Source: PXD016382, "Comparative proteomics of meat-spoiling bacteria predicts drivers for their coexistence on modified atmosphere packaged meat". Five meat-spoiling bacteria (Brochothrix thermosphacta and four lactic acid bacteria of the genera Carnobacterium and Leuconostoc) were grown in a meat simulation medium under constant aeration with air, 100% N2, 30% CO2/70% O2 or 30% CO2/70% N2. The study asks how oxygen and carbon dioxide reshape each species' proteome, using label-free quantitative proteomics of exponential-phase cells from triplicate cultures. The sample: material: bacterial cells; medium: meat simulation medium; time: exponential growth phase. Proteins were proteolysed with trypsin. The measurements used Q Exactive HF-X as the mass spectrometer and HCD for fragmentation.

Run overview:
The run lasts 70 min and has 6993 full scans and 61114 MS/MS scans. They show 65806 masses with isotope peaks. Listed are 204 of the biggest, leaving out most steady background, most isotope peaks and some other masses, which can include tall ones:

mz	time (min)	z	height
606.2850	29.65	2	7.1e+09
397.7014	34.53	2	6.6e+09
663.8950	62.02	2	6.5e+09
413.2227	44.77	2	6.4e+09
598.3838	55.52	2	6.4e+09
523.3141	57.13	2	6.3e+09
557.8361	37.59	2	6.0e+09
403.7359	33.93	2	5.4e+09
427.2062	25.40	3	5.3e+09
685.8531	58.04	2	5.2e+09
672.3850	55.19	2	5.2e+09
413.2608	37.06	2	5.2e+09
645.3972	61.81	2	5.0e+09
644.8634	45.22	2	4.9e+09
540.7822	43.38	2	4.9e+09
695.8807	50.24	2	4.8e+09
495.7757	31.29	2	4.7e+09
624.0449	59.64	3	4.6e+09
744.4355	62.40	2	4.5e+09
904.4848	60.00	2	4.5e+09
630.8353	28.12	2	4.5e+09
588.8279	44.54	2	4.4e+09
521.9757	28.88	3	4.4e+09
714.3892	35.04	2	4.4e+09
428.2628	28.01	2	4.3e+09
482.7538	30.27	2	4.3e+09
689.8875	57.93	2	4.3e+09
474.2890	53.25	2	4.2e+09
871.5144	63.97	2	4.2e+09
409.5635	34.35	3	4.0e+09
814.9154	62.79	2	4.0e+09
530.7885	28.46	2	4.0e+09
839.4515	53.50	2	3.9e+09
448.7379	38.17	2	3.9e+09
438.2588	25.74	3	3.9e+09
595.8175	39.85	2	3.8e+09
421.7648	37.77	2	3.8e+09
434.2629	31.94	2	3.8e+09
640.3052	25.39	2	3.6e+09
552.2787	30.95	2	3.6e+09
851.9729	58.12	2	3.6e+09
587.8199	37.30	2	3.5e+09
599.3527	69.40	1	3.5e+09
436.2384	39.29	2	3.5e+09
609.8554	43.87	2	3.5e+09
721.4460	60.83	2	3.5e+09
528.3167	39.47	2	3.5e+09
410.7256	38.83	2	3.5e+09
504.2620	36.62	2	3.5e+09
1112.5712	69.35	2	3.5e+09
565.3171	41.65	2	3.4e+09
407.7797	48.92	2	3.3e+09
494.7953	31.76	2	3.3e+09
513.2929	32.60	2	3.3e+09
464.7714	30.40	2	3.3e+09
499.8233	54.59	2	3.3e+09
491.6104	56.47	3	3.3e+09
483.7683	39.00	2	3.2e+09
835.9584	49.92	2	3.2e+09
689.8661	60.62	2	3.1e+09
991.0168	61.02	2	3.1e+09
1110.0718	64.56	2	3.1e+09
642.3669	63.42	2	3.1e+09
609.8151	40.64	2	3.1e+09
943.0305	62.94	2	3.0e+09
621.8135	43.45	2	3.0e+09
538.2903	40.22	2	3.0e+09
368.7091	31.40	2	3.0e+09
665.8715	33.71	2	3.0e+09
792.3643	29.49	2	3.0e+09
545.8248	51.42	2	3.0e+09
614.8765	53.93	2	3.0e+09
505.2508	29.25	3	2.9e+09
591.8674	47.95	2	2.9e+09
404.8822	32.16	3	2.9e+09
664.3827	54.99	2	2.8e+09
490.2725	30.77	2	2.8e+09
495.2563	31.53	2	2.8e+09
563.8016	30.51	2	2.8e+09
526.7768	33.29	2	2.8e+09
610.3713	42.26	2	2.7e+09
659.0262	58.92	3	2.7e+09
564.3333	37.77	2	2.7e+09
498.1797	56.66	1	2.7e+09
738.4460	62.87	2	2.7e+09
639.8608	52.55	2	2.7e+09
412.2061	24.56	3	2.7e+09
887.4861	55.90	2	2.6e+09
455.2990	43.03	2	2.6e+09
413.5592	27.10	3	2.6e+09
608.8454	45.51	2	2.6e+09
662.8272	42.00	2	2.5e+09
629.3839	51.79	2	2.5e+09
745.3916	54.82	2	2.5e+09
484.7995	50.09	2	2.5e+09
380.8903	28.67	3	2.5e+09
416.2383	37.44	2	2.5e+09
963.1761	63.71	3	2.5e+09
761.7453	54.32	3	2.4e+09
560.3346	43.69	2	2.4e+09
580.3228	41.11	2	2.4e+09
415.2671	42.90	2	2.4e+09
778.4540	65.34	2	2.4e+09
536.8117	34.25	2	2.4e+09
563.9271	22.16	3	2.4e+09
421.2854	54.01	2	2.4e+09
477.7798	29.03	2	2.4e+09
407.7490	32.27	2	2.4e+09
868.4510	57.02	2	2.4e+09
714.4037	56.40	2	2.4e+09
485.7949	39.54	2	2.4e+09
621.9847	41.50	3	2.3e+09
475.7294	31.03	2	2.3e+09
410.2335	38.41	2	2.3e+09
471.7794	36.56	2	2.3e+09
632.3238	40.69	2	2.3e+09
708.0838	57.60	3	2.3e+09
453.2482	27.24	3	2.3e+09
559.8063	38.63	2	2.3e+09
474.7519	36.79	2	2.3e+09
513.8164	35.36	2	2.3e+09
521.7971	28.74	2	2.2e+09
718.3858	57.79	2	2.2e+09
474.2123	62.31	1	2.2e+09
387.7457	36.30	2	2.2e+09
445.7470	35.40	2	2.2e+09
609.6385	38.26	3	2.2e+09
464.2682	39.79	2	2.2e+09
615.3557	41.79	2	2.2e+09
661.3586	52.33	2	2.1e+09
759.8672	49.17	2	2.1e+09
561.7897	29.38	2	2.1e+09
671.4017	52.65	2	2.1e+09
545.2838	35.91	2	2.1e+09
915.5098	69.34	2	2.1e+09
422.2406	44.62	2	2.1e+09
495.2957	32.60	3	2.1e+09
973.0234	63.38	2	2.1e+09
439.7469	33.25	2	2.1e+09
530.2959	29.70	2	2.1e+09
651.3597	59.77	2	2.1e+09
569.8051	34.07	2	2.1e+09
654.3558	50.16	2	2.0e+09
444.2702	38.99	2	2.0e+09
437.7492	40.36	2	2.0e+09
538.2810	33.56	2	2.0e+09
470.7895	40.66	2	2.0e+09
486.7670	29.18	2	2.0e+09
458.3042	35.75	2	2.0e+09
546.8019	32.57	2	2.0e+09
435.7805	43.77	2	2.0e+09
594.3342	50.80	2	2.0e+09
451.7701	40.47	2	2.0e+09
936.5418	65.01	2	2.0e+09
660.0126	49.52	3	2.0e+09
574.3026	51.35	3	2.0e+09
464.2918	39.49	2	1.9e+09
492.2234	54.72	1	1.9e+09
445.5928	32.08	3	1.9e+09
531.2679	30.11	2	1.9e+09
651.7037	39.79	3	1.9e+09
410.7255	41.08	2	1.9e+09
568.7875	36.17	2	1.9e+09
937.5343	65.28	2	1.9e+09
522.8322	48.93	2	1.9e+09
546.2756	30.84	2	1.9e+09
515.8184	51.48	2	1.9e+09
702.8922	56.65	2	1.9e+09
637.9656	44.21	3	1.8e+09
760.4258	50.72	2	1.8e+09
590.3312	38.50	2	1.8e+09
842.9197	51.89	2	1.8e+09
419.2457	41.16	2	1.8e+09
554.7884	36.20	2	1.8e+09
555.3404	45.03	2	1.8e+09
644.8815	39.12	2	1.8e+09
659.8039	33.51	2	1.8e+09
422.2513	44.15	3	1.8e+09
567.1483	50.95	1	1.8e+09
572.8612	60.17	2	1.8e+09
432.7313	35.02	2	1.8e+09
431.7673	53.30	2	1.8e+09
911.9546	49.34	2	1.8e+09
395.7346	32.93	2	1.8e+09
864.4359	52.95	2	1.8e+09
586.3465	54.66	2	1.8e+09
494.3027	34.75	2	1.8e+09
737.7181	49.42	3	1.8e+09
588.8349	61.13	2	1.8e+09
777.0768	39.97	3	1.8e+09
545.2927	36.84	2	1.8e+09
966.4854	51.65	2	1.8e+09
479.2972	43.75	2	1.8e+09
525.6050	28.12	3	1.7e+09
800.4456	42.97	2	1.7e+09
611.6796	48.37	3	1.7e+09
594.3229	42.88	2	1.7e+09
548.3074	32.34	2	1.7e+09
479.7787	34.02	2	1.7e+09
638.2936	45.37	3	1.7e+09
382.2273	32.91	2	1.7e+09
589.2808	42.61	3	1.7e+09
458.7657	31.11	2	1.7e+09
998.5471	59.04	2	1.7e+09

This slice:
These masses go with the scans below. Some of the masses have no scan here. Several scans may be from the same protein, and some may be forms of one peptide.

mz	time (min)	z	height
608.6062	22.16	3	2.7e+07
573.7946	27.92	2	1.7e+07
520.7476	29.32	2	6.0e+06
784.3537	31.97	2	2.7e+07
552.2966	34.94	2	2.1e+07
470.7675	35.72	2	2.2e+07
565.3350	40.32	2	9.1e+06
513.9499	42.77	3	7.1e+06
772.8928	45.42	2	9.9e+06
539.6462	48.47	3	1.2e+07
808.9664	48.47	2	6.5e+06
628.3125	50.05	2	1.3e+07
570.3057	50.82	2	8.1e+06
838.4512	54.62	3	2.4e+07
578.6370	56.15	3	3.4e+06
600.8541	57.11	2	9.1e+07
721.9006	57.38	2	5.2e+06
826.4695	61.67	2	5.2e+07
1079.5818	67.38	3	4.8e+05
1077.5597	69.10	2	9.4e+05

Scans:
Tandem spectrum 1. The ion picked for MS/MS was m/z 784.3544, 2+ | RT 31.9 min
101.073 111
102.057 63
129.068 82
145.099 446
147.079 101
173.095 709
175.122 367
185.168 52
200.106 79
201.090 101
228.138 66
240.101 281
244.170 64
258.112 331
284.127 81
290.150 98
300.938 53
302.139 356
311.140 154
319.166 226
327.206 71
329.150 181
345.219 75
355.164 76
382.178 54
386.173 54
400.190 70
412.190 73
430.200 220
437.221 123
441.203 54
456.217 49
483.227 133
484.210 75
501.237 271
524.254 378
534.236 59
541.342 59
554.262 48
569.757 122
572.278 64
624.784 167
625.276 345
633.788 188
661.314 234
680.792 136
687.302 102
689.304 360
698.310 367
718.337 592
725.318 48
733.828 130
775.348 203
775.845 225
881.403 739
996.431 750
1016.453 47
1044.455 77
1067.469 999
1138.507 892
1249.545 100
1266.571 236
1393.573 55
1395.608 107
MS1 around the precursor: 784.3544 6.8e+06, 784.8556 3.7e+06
Peak assignments: 101.073 -> Imm-Q | 102.057 -> Imm-E | 145.099 -> a2 | 173.095 -> b2 | 175.122 -> y1 | 200.106 -> internal QA | 201.090 -> internal AE | 240.101 -> internal EQ-H2O | 258.112 -> internal EQ | 284.127 -> b3-H2O | 290.150 -> y2 | 302.139 -> b3 | 311.140 -> internal AEQ-H2O | 329.150 -> internal AEQ | 386.173 -> internal QAAD | 400.190 -> internal AEQA | 412.190 -> b4-H2O | 430.200 -> b4 | 437.221 -> y3 | 441.203 -> y7^2 | 483.227 -> b5-H2O | 484.210 -> b5-NH3 | 501.237 -> b5 | 524.254 -> y4 | 534.236 -> y9^2 | 554.262 -> b6-H2O | 569.757 -> y10^2 | 572.278 -> b6 | 624.784 -> y11-H2O^2 | 625.276 -> y11-NH3^2 | 633.788 -> y11^2 | 661.314 -> y5 | 687.302 -> b7 | 689.304 -> y12-H2O^2 | 698.310 -> y12^2 | 718.337 -> y6 | 725.318 -> y13-NH3^2 | 733.828 -> y13^2 | 775.348 -> p-H2O^2 | 775.845 -> p-NH3^2 | 881.403 -> y7 | 996.431 -> y8 | 1016.453 -> a10 | 1044.455 -> b10 | 1067.469 -> y9 | 1138.507 -> y10 | 1249.545 -> y11-NH3 | 1266.571 -> y11 | 1395.608 -> y12
Possible identities: {"TAEQAADYGHSFDR": "99%"}
Protein: Endoribonuclease YbeY (ybeY, A0A2R8A019)

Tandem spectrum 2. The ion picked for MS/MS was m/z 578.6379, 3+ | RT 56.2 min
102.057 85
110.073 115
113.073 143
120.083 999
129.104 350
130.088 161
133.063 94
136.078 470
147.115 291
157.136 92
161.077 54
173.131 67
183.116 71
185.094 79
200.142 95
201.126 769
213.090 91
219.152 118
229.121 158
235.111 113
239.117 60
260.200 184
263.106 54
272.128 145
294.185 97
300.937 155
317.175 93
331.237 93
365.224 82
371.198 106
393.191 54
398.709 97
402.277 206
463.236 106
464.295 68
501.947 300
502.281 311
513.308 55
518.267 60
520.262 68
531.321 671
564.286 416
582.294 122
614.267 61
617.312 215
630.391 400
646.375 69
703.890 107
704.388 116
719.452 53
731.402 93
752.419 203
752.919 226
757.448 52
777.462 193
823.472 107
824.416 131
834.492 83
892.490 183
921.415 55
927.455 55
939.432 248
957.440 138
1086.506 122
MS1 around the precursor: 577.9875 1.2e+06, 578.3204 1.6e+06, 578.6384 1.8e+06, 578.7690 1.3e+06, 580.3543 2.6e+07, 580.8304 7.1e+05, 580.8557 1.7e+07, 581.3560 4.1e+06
Peak assignments: 102.057 -> a1 | 110.073 -> Imm-H | 120.083 -> Imm-F | 129.104 -> y1-H2O | 130.088 -> y1-NH3 | 136.078 -> Imm-Y | 147.115 -> y1 | 201.126 -> internal VE-CO | 213.090 -> b2-H2O | 229.121 -> internal VE | 235.111 -> internal DF-CO | 239.117 -> internal HT | 260.200 -> y2 | 263.106 -> internal DF | 272.128 -> internal EAA | 331.237 -> y3 | 371.198 -> internal VEAA | 402.277 -> y4 | 463.236 -> b4-H2O | 513.308 -> y5-H2O | 531.321 -> y5 | 564.286 -> b5-H2O | 582.294 -> b5 | 630.391 -> y6 | 777.462 -> y7 | 892.490 -> y8 | 939.432 -> b8-H2O | 957.440 -> b8 | 1086.506 -> b9-H2O
Possible identities: {"ETIHTPYDFVEAAIK": "99%"}
Protein: GGDEF domain-containing protein (CKN69_04570, A0A2R8A3K1)

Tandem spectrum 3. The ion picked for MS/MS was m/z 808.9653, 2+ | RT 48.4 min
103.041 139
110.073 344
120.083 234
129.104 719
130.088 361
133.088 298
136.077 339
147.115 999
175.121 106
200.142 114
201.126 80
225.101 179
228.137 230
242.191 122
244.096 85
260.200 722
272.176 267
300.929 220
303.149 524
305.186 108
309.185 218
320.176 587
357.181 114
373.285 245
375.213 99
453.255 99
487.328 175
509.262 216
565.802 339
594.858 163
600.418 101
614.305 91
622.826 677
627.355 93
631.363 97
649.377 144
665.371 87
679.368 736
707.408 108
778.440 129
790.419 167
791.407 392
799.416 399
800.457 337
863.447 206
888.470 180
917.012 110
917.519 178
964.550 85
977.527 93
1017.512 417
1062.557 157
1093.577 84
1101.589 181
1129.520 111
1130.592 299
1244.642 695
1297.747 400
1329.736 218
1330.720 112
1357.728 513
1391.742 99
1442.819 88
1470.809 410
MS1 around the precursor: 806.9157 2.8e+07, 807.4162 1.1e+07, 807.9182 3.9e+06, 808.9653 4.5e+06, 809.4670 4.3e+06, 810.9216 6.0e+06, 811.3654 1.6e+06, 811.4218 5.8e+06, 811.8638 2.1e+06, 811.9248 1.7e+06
Peak assignments: 129.104 -> y1-H2O | 130.088 -> y1-NH3 | 136.077 -> Imm-Y | 147.115 -> y1 | 200.142 -> internal LN-CO | 228.137 -> internal LN | 242.191 -> y2-H2O | 260.200 -> y2 | 303.149 -> b2-NH3 | 320.176 -> b2 | 357.181 -> internal ELN | 373.285 -> y3 | 487.328 -> y4 | 509.262 -> b8^2 | 565.802 -> b9^2 | 600.418 -> y5 | 614.305 -> b10-NH3^2 | 622.826 -> b10^2 | 631.363 -> b5 | 649.377 -> y11^2 | 679.368 -> b11^2 | 800.457 -> p-NH3^2 | 888.470 -> b7 | 1017.512 -> b8 | 1130.592 -> b9 | 1244.642 -> b10 | 1297.747 -> y11 | 1329.736 -> a11 | 1357.728 -> b11 | 1442.819 -> a12 | 1470.809 -> b12
Possible identities: {"YRPLTQEELNLLK": "99%"}
Protein: Pseudouridine synthase (CKN69_13120, A0A2R8A1X3)

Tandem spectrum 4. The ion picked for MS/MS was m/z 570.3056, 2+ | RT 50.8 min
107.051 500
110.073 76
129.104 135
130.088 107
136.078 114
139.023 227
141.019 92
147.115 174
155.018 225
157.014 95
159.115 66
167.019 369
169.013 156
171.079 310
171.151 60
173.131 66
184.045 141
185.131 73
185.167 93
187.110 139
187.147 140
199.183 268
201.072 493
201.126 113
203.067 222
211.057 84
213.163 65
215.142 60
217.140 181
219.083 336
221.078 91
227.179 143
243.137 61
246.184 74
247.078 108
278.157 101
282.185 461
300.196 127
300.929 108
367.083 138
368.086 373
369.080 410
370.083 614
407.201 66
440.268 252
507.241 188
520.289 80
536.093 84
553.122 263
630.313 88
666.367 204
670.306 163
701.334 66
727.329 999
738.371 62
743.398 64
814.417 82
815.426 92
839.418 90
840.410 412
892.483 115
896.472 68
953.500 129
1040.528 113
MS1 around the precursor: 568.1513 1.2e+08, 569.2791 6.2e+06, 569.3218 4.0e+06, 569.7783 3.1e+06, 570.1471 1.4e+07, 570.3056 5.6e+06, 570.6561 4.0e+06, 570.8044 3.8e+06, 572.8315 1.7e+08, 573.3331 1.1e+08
Peak assignments: 136.078 -> Imm-Y | 159.115 -> a2 | 187.110 -> b2 | 282.185 -> b3-H2O | 300.196 -> b3 | 507.241 -> y5 | 670.306 -> y6 | 727.329 -> y7 | 840.410 -> y8 | 953.500 -> y9 | 1040.528 -> y10
Possible identities: {"VSLLGYSMGGR": "99%"}
Protein: Putative 2-succinyl-6-hydroxy-2,4-cyclohexadiene-1-carboxylate synthase (menH, A0A7Z8CZD5)
Likely interfering peptide: HYLETGILLPEPPAR [z=3] - 440.268 -> y4 | 666.367 -> y6 | 701.334 -> b6 | 814.417 -> b7

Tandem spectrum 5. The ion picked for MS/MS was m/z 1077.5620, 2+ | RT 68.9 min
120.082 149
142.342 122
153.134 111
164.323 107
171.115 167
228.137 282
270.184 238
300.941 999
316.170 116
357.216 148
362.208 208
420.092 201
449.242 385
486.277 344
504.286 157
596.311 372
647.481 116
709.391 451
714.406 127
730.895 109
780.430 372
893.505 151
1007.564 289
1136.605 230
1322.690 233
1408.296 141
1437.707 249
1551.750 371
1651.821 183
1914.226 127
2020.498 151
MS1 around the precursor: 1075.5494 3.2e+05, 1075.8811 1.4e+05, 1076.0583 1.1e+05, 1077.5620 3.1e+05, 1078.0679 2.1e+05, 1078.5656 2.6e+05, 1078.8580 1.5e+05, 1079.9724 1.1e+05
Peak assignments: 120.082 -> Imm-F | 171.115 -> b2 | 228.137 -> internal NL | 270.184 -> b3 | 357.216 -> b4 | 362.208 -> y3 | 449.242 -> y4 | 486.277 -> b5-H2O | 504.286 -> b5 | 596.311 -> y5 | 709.391 -> y6 | 780.430 -> y7 | 893.505 -> y8 | 1007.564 -> y9 | 1136.605 -> y10 | 1322.690 -> y11 | 1437.707 -> y12 | 1551.750 -> y13
Possible identities: {"GLVSFVNDWENLALFSSQK": "99%"}
Protein: Putative 2-succinyl-6-hydroxy-2,4-cyclohexadiene-1-carboxylate synthase (menH, A0A7Z8CZD5)

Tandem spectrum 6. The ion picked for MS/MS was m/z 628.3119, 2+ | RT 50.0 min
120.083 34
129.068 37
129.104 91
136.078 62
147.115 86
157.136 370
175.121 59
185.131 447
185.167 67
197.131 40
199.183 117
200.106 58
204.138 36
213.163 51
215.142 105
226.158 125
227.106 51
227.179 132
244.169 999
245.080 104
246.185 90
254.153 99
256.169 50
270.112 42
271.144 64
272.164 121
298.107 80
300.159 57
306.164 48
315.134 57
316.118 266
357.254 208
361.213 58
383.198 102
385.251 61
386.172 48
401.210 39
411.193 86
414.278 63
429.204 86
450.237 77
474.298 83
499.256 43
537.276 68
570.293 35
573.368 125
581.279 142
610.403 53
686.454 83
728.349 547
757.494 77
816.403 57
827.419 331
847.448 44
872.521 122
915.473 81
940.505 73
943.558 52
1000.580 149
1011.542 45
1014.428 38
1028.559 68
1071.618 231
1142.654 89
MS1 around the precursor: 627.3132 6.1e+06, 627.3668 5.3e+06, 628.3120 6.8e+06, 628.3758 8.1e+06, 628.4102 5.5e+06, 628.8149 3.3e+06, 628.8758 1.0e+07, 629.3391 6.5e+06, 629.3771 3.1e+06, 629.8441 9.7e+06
Peak assignments: 120.083 -> Imm-F | 175.121 -> y1 | 245.080 -> b2 | 298.107 -> b3-H2O | 300.159 -> internal DAL | 316.118 -> b3 | 401.210 -> a4 | 411.193 -> b4-H2O | 429.204 -> b4 | 450.237 -> y4 | 581.279 -> y5 | 728.349 -> y6 | 827.419 -> y7 | 940.505 -> y8 | 1011.542 -> y9
Possible identities: {"EDALVFMSTSR": "99%"}
Protein: GGDEF domain-containing protein (CKN69_04570, A0A2R8A3K1)

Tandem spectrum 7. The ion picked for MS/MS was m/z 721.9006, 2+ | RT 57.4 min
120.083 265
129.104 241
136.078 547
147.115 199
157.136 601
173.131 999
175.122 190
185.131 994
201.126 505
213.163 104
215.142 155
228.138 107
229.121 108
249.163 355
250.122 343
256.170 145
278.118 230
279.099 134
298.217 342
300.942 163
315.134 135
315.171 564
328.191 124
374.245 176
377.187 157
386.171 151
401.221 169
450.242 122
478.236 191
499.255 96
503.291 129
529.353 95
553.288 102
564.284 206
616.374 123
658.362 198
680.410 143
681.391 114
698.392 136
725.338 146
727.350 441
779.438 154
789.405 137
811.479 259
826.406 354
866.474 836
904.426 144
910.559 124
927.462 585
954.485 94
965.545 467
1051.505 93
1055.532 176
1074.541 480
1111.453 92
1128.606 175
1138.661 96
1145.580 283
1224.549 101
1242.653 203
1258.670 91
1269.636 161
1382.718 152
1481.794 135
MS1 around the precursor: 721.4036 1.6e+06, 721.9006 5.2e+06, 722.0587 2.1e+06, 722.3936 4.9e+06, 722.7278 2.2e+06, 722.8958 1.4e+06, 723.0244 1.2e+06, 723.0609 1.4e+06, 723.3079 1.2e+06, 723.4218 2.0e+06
Peak assignments: 120.083 -> Imm-F | 136.078 -> Imm-Y | 157.136 -> a2 | 175.122 -> y1 | 185.131 -> b2 | 256.170 -> internal ALA | 298.217 -> b3 | 401.221 -> y3 | 564.284 -> y4 | 727.350 -> y5 | 927.462 -> y7 | 1074.541 -> y8 | 1145.580 -> y9 | 1258.670 -> y10
Possible identities: {"LALAFTVYYPER": "99%"}
Protein: Putative 2-succinyl-6-hydroxy-2,4-cyclohexadiene-1-carboxylate synthase (menH, A0A7Z8CZD5)
Likely interfering peptide: SINYVSYLENLK [z=2] - 147.115 -> y1 | 201.126 -> b2 | 315.171 -> b3 | 374.245 -> y3 | 478.236 -> b4 | 503.291 -> y4 | 616.374 -> y5 | 779.438 -> y6 | 866.474 -> y7 | 965.545 -> y8 | 1128.606 -> y9 | 1242.653 -> y10

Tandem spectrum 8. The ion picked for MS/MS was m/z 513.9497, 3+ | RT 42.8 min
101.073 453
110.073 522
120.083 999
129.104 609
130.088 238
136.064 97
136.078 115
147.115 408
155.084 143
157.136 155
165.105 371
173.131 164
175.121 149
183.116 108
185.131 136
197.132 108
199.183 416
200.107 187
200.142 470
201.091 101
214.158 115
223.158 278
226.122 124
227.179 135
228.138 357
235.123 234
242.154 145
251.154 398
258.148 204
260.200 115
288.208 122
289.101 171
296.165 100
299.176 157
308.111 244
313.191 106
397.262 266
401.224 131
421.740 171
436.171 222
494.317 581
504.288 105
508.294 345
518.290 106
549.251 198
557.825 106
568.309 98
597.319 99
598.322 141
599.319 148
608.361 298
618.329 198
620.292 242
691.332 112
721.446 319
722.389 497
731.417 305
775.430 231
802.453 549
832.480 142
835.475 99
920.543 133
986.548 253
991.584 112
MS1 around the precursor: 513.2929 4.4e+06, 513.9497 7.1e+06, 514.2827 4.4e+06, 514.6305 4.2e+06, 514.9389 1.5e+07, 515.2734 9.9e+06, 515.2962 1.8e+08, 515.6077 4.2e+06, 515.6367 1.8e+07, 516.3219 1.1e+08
Peak assignments: 101.073 -> Imm-Q | 110.073 -> Imm-H | 120.083 -> Imm-F | 129.104 -> y1-H2O | 130.088 -> y1-NH3 | 147.115 -> y1 | 260.200 -> y2 | 308.111 -> b2 | 313.191 -> internal QLA | 397.262 -> y3 | 436.171 -> b3 | 494.317 -> y4 | 608.361 -> y5 | 620.292 -> b5 | 691.332 -> b6 | 721.446 -> y6 | 832.480 -> y7-NH3 | 920.543 -> y8 | 991.584 -> y9
Possible identities: {"FC[+57.0215]QLAAQINPHLK": "99%"}
Protein: Putative 2-succinyl-6-hydroxy-2,4-cyclohexadiene-1-carboxylate synthase (menH, A0A7Z8CZD5)

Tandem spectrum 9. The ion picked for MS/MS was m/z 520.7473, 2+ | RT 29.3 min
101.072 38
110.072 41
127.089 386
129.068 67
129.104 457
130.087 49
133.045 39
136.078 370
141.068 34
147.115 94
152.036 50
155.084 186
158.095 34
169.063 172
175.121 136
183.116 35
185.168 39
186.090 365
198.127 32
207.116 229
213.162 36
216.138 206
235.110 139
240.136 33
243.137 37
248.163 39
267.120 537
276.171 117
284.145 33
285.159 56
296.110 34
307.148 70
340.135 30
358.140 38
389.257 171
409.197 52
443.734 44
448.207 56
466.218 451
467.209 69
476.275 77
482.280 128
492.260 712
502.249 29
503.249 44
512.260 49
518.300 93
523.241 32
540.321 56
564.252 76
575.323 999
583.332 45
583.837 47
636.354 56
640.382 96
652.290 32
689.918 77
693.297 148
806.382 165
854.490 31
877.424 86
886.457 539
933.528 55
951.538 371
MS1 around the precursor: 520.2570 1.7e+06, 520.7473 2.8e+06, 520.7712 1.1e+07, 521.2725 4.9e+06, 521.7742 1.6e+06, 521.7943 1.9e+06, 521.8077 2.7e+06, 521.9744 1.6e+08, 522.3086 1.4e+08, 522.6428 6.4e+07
Peak assignments: 101.072 -> Imm-Q | 129.104 -> y1-H2O | 130.087 -> y1-NH3 | 133.045 -> Imm-C(cam) | 136.078 -> Imm-Y | 147.115 -> y1 | 207.116 -> a2 | 235.110 -> b2 | 307.148 -> y2 | 564.252 -> y4 | 693.297 -> y5 | 806.382 -> y6 | 877.424 -> y7
Possible identities: {"YAIEEQC[+57.0215]K": "99%"}
Protein: Putative 2-succinyl-6-hydroxy-2,4-cyclohexadiene-1-carboxylate synthase (menH, A0A7Z8CZD5)

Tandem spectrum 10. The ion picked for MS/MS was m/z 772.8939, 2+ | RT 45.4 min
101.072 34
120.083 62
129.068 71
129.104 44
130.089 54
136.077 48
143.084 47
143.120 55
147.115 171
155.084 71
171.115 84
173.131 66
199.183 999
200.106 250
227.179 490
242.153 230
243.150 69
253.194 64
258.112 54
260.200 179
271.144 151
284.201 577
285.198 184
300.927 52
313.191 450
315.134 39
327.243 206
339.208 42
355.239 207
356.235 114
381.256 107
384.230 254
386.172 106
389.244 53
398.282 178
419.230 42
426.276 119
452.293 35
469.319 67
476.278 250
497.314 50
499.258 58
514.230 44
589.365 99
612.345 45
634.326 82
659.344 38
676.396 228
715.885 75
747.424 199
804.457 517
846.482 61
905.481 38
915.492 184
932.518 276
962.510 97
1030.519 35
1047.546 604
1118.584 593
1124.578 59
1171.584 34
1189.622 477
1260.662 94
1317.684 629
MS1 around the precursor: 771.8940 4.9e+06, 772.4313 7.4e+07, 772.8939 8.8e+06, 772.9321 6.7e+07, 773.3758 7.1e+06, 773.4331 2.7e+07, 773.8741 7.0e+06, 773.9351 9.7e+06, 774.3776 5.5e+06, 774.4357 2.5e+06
Peak assignments: 101.072 -> Imm-Q | 129.104 -> y1-H2O | 130.089 -> y1-NH3 | 136.077 -> Imm-Y | 143.120 -> a2 | 147.115 -> y1 | 171.115 -> b2 | 419.230 -> y4 | 634.326 -> y6 | 846.482 -> y8 | 1124.578 -> y10
Possible identities: {"GLSYDYVLSQGQSK": "90%"}
Protein: Putative 2-succinyl-6-hydroxy-2,4-cyclohexadiene-1-carboxylate synthase (menH, A0A7Z8CZD5)
Likely interfering peptide: ILGAAADQGASLSEIK [z=2] - 227.179 -> b2 | 260.200 -> y2 | 284.201 -> b3 | 355.239 -> b4 | 389.244 -> y3 | 426.276 -> b5 | 476.278 -> y4 | 497.314 -> b6 | 589.365 -> y5 | 612.345 -> b7 | 676.396 -> y6 | 804.457 -> y8 | 932.518 -> y9 | 1047.546 -> y10 | 1118.584 -> y11 | 1189.622 -> y12 | 1260.662 -> y13 | 1317.684 -> y14

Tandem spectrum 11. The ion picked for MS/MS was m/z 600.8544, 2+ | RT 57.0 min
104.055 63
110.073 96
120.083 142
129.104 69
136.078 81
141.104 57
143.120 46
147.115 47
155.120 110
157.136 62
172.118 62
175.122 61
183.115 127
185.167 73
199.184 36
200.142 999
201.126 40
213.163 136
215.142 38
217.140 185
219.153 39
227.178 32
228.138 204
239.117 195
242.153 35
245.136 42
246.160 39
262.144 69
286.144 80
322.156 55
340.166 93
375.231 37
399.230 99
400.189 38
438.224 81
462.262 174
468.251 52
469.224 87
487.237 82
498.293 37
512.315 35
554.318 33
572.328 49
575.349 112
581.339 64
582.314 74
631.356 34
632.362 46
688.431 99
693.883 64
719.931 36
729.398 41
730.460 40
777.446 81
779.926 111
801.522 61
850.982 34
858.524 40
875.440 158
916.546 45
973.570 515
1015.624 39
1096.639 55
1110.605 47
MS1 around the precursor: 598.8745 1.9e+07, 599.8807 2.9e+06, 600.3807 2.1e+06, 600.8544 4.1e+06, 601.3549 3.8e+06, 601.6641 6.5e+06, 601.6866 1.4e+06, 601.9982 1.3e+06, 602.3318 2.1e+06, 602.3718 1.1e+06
Peak assignments: 129.104 -> y1-H2O | 147.115 -> y1 | 200.142 -> a2 | 228.138 -> b2 | 262.144 -> y2 | 286.144 -> internal IGD | 375.231 -> y3 | 399.230 -> internal IGDI | 400.189 -> b4 | 462.262 -> y4 | 575.349 -> y5 | 688.431 -> y6 | 801.522 -> y7 | 916.546 -> y8 | 973.570 -> y9
Possible identities: {"NIGDIIISIDK": "99%"}
Protein: Endoribonuclease YbeY (ybeY, A0A2R8A019)

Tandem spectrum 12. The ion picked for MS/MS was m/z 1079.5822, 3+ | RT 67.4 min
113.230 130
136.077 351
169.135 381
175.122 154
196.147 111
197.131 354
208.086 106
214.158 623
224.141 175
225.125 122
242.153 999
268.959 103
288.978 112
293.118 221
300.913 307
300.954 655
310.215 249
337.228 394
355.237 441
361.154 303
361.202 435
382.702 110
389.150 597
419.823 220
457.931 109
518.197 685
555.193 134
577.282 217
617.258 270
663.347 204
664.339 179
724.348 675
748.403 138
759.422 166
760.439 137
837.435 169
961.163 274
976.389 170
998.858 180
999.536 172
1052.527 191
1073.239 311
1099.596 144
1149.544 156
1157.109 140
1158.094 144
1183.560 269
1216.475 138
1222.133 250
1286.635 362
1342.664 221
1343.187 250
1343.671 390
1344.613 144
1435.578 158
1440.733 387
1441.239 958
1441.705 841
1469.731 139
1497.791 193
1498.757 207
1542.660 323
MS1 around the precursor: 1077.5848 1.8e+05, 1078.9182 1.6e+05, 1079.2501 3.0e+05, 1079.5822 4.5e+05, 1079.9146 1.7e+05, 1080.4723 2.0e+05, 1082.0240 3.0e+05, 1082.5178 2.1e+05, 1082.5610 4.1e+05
Peak assignments: 175.122 -> y1 | 214.158 -> a2 | 224.141 -> b2-H2O | 225.125 -> b2-NH3 | 242.153 -> b2 | 310.215 -> internal LPV | 337.228 -> b3-H2O | 355.237 -> b3 | 961.163 -> y27^3 | 998.858 -> y28^3 | 1073.239 -> p-H2O^3 | 1222.133 -> b23-NH3^2 | 1286.635 -> y24^2 | 1343.187 -> y25^2 | 1344.613 -> y13 | 1441.239 -> y27^2 | 1497.791 -> y28^2
Possible identities: {"QILPVLEEDSVLTLDLLGHGN[+0.9840]TTSQADLSR isolated at M+1": "30%", "QILPVLEEDSVLTLDLLGHGNTTSQADLSR isolated at M+2": "15%", "QILPVLEEDSVLTLDLLGHGNTTSQ[+0.9840]ADLSR isolated at M+1": "10%"}
Deamidation and a 13C precursor both add about 1 Da.
Protein: Putative 2-succinyl-6-hydroxy-2,4-cyclohexadiene-1-carboxylate synthase (menH, A0A7Z8CZD5), if the peptide is right

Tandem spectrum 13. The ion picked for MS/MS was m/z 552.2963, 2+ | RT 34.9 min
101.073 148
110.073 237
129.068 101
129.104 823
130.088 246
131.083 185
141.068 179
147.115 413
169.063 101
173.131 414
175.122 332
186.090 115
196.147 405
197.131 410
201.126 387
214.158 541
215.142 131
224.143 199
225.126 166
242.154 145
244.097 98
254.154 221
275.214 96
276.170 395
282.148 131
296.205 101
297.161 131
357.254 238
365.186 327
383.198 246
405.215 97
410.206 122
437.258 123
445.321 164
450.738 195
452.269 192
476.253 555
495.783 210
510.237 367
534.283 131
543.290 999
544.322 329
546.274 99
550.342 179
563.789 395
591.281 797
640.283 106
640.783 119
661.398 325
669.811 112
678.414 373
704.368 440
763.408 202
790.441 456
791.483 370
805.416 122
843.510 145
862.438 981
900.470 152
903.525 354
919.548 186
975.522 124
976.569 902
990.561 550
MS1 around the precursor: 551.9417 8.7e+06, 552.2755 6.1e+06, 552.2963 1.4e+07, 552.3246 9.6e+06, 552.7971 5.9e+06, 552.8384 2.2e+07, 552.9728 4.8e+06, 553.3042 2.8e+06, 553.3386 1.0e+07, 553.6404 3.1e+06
Peak assignments: 101.073 -> a1 | 175.122 -> y1 | 214.158 -> a2 | 224.143 -> b2-H2O | 225.126 -> b2-NH3 | 242.154 -> b2 | 276.170 -> y2 | 282.148 -> b3-NH3 | 383.198 -> b4-NH3 | 405.215 -> y3 | 476.253 -> y4 | 543.290 -> p-H2O^2 | 591.281 -> y5 | 704.368 -> y6 | 805.416 -> y7 | 862.438 -> y8 | 975.522 -> y9
Possible identities: {"QLGTLDAETR": "99%"}
Protein: GGDEF domain-containing protein (CKN69_04570, A0A2R8A3K1)
Likely interfering peptide: ISIETDGLKK [z=2] - 147.115 -> y1 | 201.126 -> b2 | 445.321 -> y4 | 661.398 -> y6 | 790.441 -> y7 | 903.525 -> y8 | 990.561 -> y9

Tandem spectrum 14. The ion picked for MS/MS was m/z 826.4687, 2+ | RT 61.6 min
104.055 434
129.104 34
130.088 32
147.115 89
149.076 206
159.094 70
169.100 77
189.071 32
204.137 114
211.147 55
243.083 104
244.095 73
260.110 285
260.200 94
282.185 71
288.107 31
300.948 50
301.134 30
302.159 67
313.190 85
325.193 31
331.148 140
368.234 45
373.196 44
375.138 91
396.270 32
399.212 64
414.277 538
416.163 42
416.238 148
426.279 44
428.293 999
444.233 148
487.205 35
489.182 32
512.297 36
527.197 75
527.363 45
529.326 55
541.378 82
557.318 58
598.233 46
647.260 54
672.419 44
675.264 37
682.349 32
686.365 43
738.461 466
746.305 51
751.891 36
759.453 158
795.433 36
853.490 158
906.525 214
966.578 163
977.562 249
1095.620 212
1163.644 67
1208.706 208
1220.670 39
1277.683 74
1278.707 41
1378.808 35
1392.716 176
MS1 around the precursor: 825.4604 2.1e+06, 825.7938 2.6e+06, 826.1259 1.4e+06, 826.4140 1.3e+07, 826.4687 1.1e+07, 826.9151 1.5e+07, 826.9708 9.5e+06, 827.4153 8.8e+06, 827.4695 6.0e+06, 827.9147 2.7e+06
Peak assignments: 104.055 -> Imm-M | 129.104 -> y1-H2O | 130.088 -> y1-NH3 | 147.115 -> y1 | 204.137 -> y2 | 260.110 -> internal AMG | 302.159 -> internal MGL | 325.193 -> internal PNL | 331.148 -> b4 | 373.196 -> internal AMGL | 414.277 -> y4 | 416.238 -> a5 | 444.233 -> b5 | 527.363 -> y5 | 529.326 -> a6 | 557.318 -> b6 | 686.365 -> b7 | 738.461 -> y7 | 853.490 -> y8 | 966.578 -> y9 | 1095.620 -> y10 | 1208.706 -> y11 | 1378.808 -> y13
Possible identities: {"AAMGLLELDPNLPLGK": "99%"}
Protein: Pseudouridine synthase (CKN69_13120, A0A2R8A1X3)

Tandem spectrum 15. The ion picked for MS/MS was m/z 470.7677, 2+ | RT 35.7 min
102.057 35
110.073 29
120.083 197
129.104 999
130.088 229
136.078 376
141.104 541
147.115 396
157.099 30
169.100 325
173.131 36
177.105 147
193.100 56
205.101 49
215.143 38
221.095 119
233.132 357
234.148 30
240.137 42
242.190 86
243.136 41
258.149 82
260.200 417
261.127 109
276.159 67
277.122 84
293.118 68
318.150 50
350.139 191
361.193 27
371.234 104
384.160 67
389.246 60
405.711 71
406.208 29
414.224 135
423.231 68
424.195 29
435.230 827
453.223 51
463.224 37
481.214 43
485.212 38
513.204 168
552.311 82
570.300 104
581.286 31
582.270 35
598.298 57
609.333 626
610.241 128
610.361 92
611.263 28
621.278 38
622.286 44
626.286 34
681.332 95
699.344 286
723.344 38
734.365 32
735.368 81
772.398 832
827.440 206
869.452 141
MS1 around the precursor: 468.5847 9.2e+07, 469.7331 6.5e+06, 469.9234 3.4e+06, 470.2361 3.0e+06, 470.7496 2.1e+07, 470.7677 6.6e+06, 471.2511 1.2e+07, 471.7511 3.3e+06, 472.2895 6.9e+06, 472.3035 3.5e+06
Peak assignments: 102.057 -> Imm-E | 120.083 -> Imm-F | 129.104 -> y1-H2O | 130.088 -> y1-NH3 | 147.115 -> y1 | 242.190 -> b2 | 258.149 -> y2-H2O | 276.159 -> y2 | 371.234 -> b3 | 405.711 -> y6-NH3^2 | 406.208 -> y3-NH3 | 414.224 -> y6^2 | 423.231 -> y3 | 424.195 -> internal EFF | 570.300 -> y4 | 681.332 -> y5-H2O | 699.344 -> y5 | 827.440 -> y6
Possible identities: {"IKEFFEK": "99%"}
Protein: GGDEF domain-containing protein (CKN69_04570, A0A2R8A3K1)

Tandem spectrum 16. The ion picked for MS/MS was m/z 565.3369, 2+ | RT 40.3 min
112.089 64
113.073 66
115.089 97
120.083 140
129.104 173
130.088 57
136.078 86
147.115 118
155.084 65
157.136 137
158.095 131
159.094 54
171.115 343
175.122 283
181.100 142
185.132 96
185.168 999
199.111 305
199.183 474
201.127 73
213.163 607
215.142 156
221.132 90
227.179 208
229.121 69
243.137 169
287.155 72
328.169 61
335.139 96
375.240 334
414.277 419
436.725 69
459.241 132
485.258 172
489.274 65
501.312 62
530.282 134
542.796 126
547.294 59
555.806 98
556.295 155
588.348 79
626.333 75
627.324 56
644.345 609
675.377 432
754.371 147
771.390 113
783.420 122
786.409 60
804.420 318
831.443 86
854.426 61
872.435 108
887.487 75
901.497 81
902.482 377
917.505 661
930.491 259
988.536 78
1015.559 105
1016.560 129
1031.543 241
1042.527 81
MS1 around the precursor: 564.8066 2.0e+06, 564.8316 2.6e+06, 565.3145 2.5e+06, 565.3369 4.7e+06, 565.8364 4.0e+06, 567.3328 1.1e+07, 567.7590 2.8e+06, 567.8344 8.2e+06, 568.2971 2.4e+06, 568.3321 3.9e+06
Peak assignments: 129.104 -> y1-H2O | 130.088 -> y1-NH3 | 147.115 -> y1 | 185.168 -> a2 | 213.163 -> b2 | 414.277 -> y4 | 501.312 -> y5 | 588.348 -> y6 | 675.377 -> y7 | 786.409 -> y8-H2O | 804.420 -> y8 | 917.505 -> y9
Possible identities: {"LVLESSSPGLK": "99%"}
Protein: Putative 2-succinyl-6-hydroxy-2,4-cyclohexadiene-1-carboxylate synthase (menH, A0A7Z8CZD5)

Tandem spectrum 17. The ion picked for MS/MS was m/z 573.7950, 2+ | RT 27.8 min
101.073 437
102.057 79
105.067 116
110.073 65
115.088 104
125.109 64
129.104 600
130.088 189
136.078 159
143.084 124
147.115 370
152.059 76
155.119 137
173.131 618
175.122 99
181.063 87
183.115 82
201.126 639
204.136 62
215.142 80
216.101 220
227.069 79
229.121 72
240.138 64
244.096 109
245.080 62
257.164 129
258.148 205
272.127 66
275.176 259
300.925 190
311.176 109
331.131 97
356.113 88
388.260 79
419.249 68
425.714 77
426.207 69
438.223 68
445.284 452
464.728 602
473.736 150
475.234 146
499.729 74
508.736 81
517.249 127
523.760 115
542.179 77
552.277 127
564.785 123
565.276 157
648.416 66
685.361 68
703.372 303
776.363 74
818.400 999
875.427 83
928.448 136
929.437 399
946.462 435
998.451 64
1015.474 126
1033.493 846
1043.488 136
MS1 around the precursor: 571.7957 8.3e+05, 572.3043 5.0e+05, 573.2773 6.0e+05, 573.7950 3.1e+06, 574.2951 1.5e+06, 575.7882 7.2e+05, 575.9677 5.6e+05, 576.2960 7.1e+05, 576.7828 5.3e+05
Peak assignments: 101.073 -> Imm-Q | 102.057 -> Imm-E | 129.104 -> y1-H2O | 130.088 -> y1-NH3 | 147.115 -> y1 | 173.131 -> a2 | 183.115 -> b2-H2O | 201.126 -> b2 | 216.101 -> internal SQ | 227.069 -> internal DE-H2O | 244.096 -> internal QD | 245.080 -> internal DE | 257.164 -> y2-H2O | 258.148 -> y2-NH3 | 275.176 -> y2 | 311.176 -> b3-H2O | 331.131 -> internal SQD | 388.260 -> y3 | 426.207 -> b4-H2O | 445.284 -> y4 | 464.728 -> y8-H2O^2 | 473.736 -> y8^2 | 508.736 -> y9-NH3^2 | 517.249 -> y9^2 | 564.785 -> p-H2O^2 | 565.276 -> p-NH3^2 | 685.361 -> y6-H2O | 703.372 -> y6 | 818.400 -> y7 | 928.448 -> y8-H2O | 929.437 -> y8-NH3 | 946.462 -> y8 | 1033.493 -> y9
Possible identities: {"LSQDEEGLQK": "99%"}
Protein: Putative 2-succinyl-6-hydroxy-2,4-cyclohexadiene-1-carboxylate synthase (menH, A0A7Z8CZD5)

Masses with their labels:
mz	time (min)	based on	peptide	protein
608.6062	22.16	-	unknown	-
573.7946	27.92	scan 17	LSQDEEGLQK	menH
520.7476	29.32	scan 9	YAIEEQC[+57.0215]K	menH
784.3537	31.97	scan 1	TAEQAADYGHSFDR	ybeY
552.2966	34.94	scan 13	QLGTLDAETR	GGDEF domain-containing protein (A0A2R8A3K1)
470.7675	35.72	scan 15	IKEFFEK	GGDEF domain-containing protein (A0A2R8A3K1)
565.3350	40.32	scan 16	LVLESSSPGLK	menH
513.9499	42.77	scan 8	FC[+57.0215]QLAAQINPHLK	menH
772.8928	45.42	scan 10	GLSYDYVLSQGQSK	menH
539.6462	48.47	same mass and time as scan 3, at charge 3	YRPLTQEELNLLK	Pseudouridine synthase (A0A2R8A1X3)
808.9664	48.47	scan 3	YRPLTQEELNLLK	Pseudouridine synthase (A0A2R8A1X3)
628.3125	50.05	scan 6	EDALVFMSTSR	GGDEF domain-containing protein (A0A2R8A3K1)
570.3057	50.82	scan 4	VSLLGYSMGGR	menH
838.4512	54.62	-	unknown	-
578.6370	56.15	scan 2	ETIHTPYDFVEAAIK	GGDEF domain-containing protein (A0A2R8A3K1)
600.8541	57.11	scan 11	NIGDIIISIDK	ybeY
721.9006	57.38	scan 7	LALAFTVYYPER	menH
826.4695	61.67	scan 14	AAMGLLELDPNLPLGK	Pseudouridine synthase (A0A2R8A1X3)
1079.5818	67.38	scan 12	QILPVLEEDSVLTLDLLGHGN[+0.9840]TTSQADLSR isolated at M+1 (only a guess)	menH, if the peptide is right
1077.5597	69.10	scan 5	GLVSFVNDWENLALFSSQK	menH

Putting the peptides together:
- Scans 1 and 11: 2 peptides of Endoribonuclease YbeY (ybeY, A0A2R8A019). These scans cover residues 92-116 of its 158 residues.
- Scans 2, 6, 13 and 15: 4 peptides of GGDEF domain-containing protein (CKN69_04570, A0A2R8A3K1). These scans cover residues 125-134, 143-153, 230-236 and 261-275 of its 281 residues.
- Scans 3 and 14: 2 peptides of Pseudouridine synthase (CKN69_13120, A0A2R8A1X3). These scans cover residues 209-237 of its 240 residues.
- Scans 4, 5, 7, 8, 9, 10, 16 and 17: 8 peptides of Putative 2-succinyl-6-hydroxy-2,4-cyclohexadiene-1-carboxylate synthase (menH, A0A7Z8CZD5). These scans cover residues 9-22, 70-77, 91-113, 117-127, 150-168, 183-192 and 227-239 of its 272 residues. Scan 12 may belong here too.